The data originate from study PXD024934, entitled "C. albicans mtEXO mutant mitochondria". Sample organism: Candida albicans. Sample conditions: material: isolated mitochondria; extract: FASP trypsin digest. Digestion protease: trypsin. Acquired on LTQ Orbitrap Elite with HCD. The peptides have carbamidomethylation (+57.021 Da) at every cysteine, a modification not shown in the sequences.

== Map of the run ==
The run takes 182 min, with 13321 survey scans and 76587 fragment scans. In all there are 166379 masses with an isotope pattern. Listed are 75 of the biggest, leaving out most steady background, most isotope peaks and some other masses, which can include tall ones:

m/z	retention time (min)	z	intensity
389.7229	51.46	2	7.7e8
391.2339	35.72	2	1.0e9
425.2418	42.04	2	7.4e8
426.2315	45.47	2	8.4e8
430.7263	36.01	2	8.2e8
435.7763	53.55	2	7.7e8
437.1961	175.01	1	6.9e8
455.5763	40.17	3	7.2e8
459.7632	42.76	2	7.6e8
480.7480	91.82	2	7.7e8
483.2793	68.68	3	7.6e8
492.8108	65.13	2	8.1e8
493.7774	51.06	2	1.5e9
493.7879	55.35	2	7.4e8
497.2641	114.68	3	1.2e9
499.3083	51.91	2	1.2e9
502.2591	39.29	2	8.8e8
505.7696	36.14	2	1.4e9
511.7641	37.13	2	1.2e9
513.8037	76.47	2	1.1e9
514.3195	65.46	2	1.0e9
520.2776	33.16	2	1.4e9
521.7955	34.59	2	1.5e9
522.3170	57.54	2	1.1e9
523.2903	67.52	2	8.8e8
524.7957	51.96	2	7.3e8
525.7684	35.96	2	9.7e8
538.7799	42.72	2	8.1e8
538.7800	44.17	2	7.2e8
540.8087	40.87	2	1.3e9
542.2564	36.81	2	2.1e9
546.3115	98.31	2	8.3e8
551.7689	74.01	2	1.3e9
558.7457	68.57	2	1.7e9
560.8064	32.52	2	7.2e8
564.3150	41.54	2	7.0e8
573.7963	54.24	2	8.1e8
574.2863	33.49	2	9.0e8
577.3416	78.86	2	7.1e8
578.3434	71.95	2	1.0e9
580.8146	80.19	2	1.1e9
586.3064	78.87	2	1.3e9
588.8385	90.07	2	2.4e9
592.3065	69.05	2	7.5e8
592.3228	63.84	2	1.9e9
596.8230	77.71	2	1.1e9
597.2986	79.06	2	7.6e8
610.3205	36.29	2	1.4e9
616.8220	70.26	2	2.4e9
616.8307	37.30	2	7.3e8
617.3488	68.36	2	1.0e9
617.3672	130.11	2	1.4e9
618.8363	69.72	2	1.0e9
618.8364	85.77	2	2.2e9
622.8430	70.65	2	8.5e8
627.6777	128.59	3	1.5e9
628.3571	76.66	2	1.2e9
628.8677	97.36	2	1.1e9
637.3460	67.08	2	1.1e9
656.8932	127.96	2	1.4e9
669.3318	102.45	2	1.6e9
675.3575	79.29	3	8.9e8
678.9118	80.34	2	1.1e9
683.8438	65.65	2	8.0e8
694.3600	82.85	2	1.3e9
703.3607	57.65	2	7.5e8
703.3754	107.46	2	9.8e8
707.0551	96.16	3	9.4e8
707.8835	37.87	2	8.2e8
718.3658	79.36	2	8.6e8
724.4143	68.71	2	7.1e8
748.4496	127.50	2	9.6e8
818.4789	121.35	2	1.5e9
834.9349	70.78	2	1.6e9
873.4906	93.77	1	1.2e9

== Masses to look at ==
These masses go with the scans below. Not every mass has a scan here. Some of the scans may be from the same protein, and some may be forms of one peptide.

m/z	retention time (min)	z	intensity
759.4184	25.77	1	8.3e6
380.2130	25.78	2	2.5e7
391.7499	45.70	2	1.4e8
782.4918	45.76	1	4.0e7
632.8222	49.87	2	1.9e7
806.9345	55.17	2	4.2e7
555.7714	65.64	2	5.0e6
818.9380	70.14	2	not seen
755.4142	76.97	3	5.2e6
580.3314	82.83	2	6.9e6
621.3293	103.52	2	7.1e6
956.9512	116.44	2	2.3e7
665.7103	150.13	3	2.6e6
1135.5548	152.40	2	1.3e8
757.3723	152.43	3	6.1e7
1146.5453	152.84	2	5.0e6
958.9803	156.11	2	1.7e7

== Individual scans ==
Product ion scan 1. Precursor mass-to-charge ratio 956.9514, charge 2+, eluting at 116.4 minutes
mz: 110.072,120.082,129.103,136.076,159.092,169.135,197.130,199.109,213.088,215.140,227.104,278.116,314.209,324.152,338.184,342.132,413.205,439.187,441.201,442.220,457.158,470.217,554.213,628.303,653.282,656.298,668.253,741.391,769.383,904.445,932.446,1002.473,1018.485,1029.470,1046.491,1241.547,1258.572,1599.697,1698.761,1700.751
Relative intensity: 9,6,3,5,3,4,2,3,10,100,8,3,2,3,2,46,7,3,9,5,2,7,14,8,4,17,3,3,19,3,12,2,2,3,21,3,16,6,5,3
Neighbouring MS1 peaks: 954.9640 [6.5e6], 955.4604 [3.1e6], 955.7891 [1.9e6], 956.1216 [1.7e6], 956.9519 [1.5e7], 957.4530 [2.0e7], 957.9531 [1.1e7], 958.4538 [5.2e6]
Peptide: FGQHWIYNPDPEDVPV, 99%
Interpreted peaks: imm(H) = 110.072; imm(F) = 120.082; imm(Y) = 136.076; imm(W) = 159.092; y2-H2O = 197.130; int. PE-CO = 199.109; int. PD = 213.088; y2 = 215.140; int. PE = 227.104; int. YN = 278.116; y3 = 314.209; int. DPE = 342.132; int. PDPE = 439.187; int. PEDV = 441.201; a4 = 442.220; int. DPED = 457.158; b4 = 470.217; int. PDPED = 554.213; a5 = 628.303; int. PDPEDV = 653.282; b5 = 656.298; a6 = 741.391; b6 = 769.383; a7 = 904.445; b7 = 932.446; b8-NH3 = 1029.470; b8 = 1046.491; b10-NH3 = 1241.547; b10 = 1258.572; b13 = 1599.697; b14 = 1698.761

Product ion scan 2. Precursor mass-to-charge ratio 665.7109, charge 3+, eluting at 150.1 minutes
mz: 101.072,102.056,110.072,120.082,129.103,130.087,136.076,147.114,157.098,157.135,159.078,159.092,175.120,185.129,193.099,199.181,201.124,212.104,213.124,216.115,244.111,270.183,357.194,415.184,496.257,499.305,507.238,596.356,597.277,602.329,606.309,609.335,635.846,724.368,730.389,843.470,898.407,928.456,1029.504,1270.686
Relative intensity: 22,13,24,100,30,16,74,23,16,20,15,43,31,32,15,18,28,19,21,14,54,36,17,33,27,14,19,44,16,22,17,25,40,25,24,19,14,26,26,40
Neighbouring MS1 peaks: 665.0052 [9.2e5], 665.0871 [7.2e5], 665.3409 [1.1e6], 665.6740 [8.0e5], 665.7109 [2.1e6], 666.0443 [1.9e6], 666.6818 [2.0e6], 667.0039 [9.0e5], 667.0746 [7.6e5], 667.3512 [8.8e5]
Peptide: VGLLGWVPNSDTFHVLIK, 60%
Interpreted peaks: imm(H) = 110.072; imm(F) = 120.082; a2 = 129.103; y1-NH3 = 130.087; y1 = 147.114; b2 = 157.098; imm(W) = 159.092; b3 = 270.183; int. LGW = 357.194; y11++ = 635.846; y11 = 1270.686

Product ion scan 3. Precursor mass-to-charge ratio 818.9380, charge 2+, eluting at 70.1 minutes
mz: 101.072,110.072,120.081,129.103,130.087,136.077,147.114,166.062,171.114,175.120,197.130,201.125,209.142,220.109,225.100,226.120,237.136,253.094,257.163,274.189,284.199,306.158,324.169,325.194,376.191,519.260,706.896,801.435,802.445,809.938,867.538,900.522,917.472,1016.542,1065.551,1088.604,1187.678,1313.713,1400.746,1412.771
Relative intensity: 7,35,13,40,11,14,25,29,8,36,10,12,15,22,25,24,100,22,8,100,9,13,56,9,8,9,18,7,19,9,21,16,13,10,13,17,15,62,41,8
Peptide: VHSPSLVDQAELVSR, 90%
Interpreted peaks: imm(Q) = 101.072; imm(H) = 110.072; y1 = 175.120; int. SL = 201.125; a2 = 209.142; int. HS = 225.100; b2 = 237.136; b3-H2O = 306.158; b3 = 324.169; y7 = 802.445; precursor-H2O++ = 809.938; y8 = 917.472; y9 = 1016.542; y12 = 1313.713; y13 = 1400.746

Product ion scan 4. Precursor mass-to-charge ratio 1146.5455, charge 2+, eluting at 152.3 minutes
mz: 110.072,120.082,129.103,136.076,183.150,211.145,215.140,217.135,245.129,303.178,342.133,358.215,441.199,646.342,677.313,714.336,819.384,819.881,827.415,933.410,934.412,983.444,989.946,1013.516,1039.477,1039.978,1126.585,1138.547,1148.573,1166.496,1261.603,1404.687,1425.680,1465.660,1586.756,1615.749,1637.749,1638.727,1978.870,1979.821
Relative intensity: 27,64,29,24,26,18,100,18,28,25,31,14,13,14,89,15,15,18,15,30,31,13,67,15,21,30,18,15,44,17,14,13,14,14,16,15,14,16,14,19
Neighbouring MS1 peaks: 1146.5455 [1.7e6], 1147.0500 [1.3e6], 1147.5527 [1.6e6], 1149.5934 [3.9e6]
Peptide: IPFFGQHWIYNPDPEDVPV + a sodium ion in place of a proton (+21.982 Da) (site open), 40%
Interpreted peaks: imm(H) = 110.072; imm(F) = 120.082; imm(Y) = 136.076; a2 = 183.150; b2 = 211.145; y2 = 215.140; int. PF-CO = 217.135; int. PF = 245.129; int. DPE = 342.133; b3 = 358.215; y6 = 677.313; int. PFFGQH = 714.336; b7 = 827.415; b16++ = 989.946; b8 = 1013.516; b17++ = 1039.477; b17++ isotope = 1039.978; b9 = 1126.585; y10 = 1166.496; y12 = 1465.660; b13 = 1615.749; b16 = 1978.870

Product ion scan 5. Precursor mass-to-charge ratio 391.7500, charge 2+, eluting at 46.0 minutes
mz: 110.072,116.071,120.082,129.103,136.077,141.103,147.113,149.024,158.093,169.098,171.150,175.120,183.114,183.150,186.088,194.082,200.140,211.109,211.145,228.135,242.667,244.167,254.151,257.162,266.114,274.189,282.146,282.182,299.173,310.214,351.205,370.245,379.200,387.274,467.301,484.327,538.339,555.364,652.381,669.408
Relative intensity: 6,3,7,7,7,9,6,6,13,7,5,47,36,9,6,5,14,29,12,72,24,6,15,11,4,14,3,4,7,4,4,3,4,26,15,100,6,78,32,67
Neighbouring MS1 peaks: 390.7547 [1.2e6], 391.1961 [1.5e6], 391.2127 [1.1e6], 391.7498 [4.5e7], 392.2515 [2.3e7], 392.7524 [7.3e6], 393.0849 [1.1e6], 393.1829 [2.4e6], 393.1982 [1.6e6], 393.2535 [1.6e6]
Peptide: LNAPLVR, 99%
Interpreted peaks: int. AP-CO = 141.103; y1-NH3 = 158.093; int. AP = 169.098; y1 = 175.120; int. PL-CO = 183.150; int. NA = 186.088; a2 = 200.140; b2-NH3 = 211.109; int. PL = 211.145; b2 = 228.135; y4++ = 242.667; y2-NH3 = 257.162; y2 = 274.189; b3-NH3 = 282.146; int. APL = 282.182; b3 = 299.173; int. PLV = 310.214; y3-NH3 = 370.245; b4-NH3 = 379.200; y3 = 387.274; y4-NH3 = 467.301; y4 = 484.327; y5-NH3 = 538.339; y5 = 555.364; y6-NH3 = 652.381; y6 = 669.408

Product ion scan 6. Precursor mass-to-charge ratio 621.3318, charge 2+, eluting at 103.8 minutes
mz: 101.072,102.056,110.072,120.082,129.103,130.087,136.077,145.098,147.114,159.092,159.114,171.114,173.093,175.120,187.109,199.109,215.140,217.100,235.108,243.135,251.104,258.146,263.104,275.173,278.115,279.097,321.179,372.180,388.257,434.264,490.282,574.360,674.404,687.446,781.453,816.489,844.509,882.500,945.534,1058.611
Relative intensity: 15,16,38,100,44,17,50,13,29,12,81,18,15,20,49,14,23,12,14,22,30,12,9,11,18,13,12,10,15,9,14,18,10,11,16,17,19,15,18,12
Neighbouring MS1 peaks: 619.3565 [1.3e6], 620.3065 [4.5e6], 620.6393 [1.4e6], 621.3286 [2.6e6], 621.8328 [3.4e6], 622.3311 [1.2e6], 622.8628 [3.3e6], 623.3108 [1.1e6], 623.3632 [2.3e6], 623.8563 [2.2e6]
Peptide: FDPTFSIISSK, 90%
Interpreted peaks: imm(F) = 120.082; y1-H2O = 129.103; y1-NH3 = 130.087; y1 = 147.114; a2 = 235.108; b2 = 263.104; y3 = 321.179; y4 = 434.264; y9++ = 490.282; y7 = 781.453; y8 = 882.500

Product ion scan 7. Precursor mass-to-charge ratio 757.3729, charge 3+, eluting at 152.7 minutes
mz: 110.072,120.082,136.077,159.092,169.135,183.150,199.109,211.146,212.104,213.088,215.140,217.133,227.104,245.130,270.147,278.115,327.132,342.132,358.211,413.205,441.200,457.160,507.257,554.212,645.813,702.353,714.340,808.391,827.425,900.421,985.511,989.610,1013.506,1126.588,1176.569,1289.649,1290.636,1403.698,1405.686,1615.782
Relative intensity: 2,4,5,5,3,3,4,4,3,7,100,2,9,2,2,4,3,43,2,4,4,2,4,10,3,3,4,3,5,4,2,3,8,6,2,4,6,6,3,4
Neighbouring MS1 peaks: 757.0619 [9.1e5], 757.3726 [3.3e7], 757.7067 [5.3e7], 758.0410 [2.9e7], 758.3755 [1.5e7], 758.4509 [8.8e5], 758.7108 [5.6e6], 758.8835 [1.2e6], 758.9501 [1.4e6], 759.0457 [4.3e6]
Compared with scan 1, this peptide measures about 357.21 Da heavier. Recurring here: scan 1's y2. Moved by the same mass: scan 1's b4 to 827.425 (b7 here), b5 to 1013.506 (b8 here), b6 to 1126.588 (b9 here), b7 to 1289.649 (b10 here), b8 to 1403.698 (b11 here).
Peptide: IPFFGQHWIYNPDPEDVPV, 99%
Interpreted peaks: imm(H) = 110.072; imm(F) = 120.082; imm(Y) = 136.077; imm(W) = 159.092; a2 = 183.150; int. PE-CO = 199.109; b2 = 211.146; int. NP = 212.104; int. PD = 213.088; y2 = 215.140; int. PF-CO = 217.133; int. PE = 227.104; int. PF = 245.130; int. YN = 278.115; int. NPD = 327.132; int. DPE = 342.132; b3 = 358.211; int. PEDV = 441.200; int. DPED = 457.160; b8++ = 507.257; int. PDPED = 554.212; b11++ = 702.353; int. PFFGQH = 714.340; b13++ = 808.391; b7 = 827.425; a8 = 985.511; b8 = 1013.506; b9 = 1126.588; b10 = 1289.649; b11 = 1403.698; b13 = 1615.782

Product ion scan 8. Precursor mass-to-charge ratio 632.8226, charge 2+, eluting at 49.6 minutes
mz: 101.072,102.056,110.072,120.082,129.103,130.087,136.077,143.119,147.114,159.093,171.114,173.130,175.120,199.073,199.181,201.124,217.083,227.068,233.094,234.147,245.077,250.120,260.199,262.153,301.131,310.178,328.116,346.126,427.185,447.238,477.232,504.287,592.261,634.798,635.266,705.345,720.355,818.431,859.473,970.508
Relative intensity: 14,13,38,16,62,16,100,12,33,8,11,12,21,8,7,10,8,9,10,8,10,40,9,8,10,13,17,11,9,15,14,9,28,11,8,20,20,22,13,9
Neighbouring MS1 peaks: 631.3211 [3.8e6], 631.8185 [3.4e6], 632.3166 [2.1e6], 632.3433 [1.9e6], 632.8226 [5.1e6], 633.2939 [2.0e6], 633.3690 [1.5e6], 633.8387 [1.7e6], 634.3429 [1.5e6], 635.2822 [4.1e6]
Peptide: NYQGELIHYK, 90%
Interpreted peaks: imm(Q) = 101.072; imm(E) = 102.056; imm(H) = 110.072; y1-H2O = 129.103; y1-NH3 = 130.087; imm(Y) = 136.077; y1 = 147.114; a2 = 250.120; y2 = 310.178; y3 = 447.238; y7 = 859.473; y8-NH3 = 970.508

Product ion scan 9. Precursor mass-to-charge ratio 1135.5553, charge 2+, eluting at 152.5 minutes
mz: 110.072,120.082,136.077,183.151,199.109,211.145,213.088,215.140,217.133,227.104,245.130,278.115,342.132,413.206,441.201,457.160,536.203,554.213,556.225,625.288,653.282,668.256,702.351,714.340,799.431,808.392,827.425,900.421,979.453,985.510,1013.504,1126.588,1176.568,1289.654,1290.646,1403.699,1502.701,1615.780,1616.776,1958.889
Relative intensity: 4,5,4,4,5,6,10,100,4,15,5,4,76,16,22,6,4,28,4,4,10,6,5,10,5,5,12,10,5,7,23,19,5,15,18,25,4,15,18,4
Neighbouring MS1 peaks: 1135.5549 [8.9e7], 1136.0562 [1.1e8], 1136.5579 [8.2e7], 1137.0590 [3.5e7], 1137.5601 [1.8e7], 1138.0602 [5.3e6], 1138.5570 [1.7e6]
Same neutral mass as scan 7, in a different charge state and at about the same time. Recurring here: that scan's b8, b9, b10, b11, b11++, b13, b13++ and y2.
Peptide: IPFFGQHWIYNPDPEDVPV, 90%
Interpreted peaks: imm(H) = 110.072; imm(F) = 120.082; imm(Y) = 136.077; a2 = 183.151; int. PE-CO = 199.109; b2 = 211.145; int. PD = 213.088; y2 = 215.140; int. PF-CO = 217.133; int. PE = 227.104; int. PF = 245.130; int. YN = 278.115; int. DPE = 342.132; int. PEDV = 441.201; int. DPED = 457.160; int. PDPED = 554.213; int. PDPEDV = 653.282; b11++ = 702.351; int. PFFGQH = 714.340; a7 = 799.431; b13++ = 808.392; b7 = 827.425; a8 = 985.510; b8 = 1013.504; b9 = 1126.588; b10 = 1289.654; b11 = 1403.699; b13 = 1615.780; b13 isotope = 1616.776

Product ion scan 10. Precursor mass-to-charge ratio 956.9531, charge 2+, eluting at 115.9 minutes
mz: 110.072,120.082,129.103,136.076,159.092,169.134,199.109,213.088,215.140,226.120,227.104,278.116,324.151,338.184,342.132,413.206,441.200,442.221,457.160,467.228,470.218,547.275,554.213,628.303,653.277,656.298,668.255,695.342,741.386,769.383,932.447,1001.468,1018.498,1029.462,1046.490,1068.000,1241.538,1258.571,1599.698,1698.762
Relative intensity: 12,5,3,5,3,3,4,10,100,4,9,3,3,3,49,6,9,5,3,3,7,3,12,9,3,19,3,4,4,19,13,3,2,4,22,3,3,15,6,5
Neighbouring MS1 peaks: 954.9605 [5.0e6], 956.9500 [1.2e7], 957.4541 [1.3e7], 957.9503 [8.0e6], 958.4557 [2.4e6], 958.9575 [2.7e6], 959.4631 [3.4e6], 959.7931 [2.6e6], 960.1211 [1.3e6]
Same precursor as scan 1. Shared peaks include that scan's b5, b6, b7, b8, b10, b13, b14 and y2.
Peptide: FGQHWIYNPDPEDVPV, 99%
Interpreted peaks: imm(H) = 110.072; imm(F) = 120.082; imm(Y) = 136.076; imm(W) = 159.092; int. PE-CO = 199.109; int. PD = 213.088; y2 = 215.140; int. PE = 227.104; int. YN = 278.116; int. DPE = 342.132; int. PEDV = 441.200; a4 = 442.221; int. DPED = 457.160; b4 = 470.218; int. PDPED = 554.213; a5 = 628.303; int. PDPEDV = 653.277; b5 = 656.298; a6 = 741.386; b6 = 769.383; b7 = 932.447; a8 = 1018.498; b8-NH3 = 1029.462; b8 = 1046.490; b10-NH3 = 1241.538; b10 = 1258.571; b13 = 1599.698; b14 = 1698.762

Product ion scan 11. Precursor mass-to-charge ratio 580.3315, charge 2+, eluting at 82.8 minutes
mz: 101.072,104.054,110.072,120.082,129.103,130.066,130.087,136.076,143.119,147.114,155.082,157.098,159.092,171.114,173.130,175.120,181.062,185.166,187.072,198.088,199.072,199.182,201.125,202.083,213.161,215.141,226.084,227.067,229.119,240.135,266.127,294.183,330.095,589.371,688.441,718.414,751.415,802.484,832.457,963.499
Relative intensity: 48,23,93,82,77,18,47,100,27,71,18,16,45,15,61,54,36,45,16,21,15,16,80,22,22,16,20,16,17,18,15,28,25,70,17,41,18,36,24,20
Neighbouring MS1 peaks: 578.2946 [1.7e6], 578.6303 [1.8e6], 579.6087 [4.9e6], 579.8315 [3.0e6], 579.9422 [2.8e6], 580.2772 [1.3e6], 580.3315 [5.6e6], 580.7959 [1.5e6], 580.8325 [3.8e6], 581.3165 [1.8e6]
Peptide: no peptide assigned

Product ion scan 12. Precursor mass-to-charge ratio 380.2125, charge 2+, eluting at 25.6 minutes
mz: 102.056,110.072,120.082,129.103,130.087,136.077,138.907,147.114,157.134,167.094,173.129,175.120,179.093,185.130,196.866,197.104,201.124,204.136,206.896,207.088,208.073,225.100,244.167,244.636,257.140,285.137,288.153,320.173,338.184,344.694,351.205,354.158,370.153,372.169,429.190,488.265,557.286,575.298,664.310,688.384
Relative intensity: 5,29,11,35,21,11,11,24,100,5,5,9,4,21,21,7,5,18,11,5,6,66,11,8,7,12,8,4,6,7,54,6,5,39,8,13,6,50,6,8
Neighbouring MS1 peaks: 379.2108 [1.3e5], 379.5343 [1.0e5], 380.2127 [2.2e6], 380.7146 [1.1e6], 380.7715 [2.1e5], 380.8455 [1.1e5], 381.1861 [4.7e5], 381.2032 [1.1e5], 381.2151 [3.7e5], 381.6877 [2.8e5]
Peptide: ALSHFGK, 99%
Interpreted peaks: imm(H) = 110.072; imm(F) = 120.082; y1-H2O = 129.103; y1-NH3 = 130.087; y1 = 147.114; a2 = 157.134; int. LS-CO = 173.129; b2 = 185.130; int. SH-CO = 197.104; int. LS = 201.124; y2 = 204.136; int. SH-H2O = 207.088; int. SH = 225.100; a3 = 244.167; y4++ = 244.636; int. HF-CO = 257.140; int. HF = 285.137; y5++ = 288.153; int. LSH-H2O = 320.173; int. LSH = 338.184; y6++ = 344.694; y3 = 351.205; int. SHF-H2O = 354.158; int. SHF = 372.169; int. SHFG = 429.190; y4 = 488.265; y5-H2O = 557.286; y5 = 575.298; y6 = 688.384

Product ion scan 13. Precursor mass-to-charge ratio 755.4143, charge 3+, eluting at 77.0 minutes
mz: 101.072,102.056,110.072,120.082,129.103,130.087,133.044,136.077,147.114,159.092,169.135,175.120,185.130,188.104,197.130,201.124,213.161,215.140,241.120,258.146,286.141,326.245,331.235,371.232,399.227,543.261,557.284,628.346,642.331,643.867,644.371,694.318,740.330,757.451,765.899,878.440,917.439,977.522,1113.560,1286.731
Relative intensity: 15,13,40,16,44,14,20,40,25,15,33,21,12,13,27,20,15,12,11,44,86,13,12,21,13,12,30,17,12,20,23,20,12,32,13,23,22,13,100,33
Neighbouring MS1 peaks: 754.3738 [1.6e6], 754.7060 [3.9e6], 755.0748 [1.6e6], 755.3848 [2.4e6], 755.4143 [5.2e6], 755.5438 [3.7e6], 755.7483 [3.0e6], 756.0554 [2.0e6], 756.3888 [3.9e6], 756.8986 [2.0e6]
Peptide: HAQDLELAVPGTYQAGKPVIR isolated at M+1, 50%
Interpreted peaks: imm(Q) = 101.072; imm(E) = 102.056; imm(H) = 110.072; imm(Y) = 136.077; y1 = 175.120; b11-H2O++ = 557.284; y12++ = 643.867; y12++ isotope = 644.371; b6 = 694.318; b8 = 878.440; b9 = 977.522; y12 = 1286.731

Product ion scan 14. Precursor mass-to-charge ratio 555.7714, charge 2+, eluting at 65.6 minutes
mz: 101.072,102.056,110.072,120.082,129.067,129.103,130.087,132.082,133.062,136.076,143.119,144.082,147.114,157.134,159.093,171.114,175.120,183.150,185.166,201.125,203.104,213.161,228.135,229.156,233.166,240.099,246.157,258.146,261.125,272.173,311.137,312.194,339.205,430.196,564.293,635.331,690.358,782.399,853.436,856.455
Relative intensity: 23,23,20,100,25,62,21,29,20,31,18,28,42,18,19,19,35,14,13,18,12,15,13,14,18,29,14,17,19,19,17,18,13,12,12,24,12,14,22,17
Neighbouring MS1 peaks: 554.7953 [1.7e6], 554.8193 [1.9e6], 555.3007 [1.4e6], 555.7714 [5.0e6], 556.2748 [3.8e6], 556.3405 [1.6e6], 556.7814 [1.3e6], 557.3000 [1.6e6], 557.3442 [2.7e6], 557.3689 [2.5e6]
Peptide: EQAFANAFGR, 99%
Interpreted peaks: imm(Q) = 101.072; a1 = 102.056; imm(F) = 120.082; y1 = 175.120; b2-H2O = 240.099; b3-H2O = 311.137; y5 = 564.293; y6 = 635.331; y7 = 782.399; y8 = 853.436

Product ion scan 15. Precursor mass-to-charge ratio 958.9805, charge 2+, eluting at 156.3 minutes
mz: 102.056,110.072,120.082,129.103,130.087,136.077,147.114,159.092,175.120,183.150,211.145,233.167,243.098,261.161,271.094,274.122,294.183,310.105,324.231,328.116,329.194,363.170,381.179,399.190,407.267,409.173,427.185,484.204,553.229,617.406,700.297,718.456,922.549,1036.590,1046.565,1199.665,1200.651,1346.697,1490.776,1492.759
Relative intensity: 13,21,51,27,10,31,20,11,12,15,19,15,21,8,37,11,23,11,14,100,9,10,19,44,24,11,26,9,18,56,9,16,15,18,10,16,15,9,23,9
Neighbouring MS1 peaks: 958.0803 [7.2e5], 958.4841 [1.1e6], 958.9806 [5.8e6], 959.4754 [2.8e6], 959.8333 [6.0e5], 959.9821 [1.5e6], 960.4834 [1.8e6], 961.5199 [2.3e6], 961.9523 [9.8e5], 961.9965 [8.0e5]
Peptide: unidentified

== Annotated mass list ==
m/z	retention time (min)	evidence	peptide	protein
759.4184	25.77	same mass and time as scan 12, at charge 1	ALSHFGK	QCR10
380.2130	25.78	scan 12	ALSHFGK	QCR10
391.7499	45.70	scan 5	LNAPLVR	QCR10
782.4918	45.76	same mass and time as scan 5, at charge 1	LNAPLVR	QCR10
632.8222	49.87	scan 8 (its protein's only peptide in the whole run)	NYQGELIHYK	Peroxisomal membrane protein 4 (Q5A5F3) (rests on one peptide)
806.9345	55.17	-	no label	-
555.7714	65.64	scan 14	EQAFANAFGR	TOR1
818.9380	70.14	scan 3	VHSPSLVDQAELVSR	TOR1
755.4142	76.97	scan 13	HAQDLELAVPGTYQAGKPVIR isolated at M+1 (uncertain)	TOR1, if the peptide is right
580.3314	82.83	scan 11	no label	-
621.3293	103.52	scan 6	FDPTFSIISSK	TOR1
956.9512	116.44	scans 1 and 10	FGQHWIYNPDPEDVPV	QCR10
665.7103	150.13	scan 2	VGLLGWVPNSDTFHVLIK (uncertain)	TOR1, if the peptide is right
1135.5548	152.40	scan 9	IPFFGQHWIYNPDPEDVPV	QCR10
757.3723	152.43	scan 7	IPFFGQHWIYNPDPEDVPV	QCR10
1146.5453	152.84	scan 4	IPFFGQHWIYNPDPEDVPV plus a sodium ion in place of a proton (+21.982 Da), site not determined (only a guess)	QCR10, if the peptide is right
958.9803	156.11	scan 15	no label	-

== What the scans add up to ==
- Scans 1, 5, 7, 9, 10 and 12: 4 peptides of Cytochrome b-c1 complex subunit 10, mitochondrial (QCR10, A0A1D8PDP8). These scans cover residues 12-25 and 60-78 of its 78 residues. Scan 4 may belong here too.
- Scans 3, 6 and 14: 3 peptides of Serine/threonine-protein kinase TOR (TOR1, A0A1D8PHX3). These scans cover residues 1949-1963, 2016-2025 and 2105-2115 of its 2482 residues. Scans 2 and 13 may belong here too.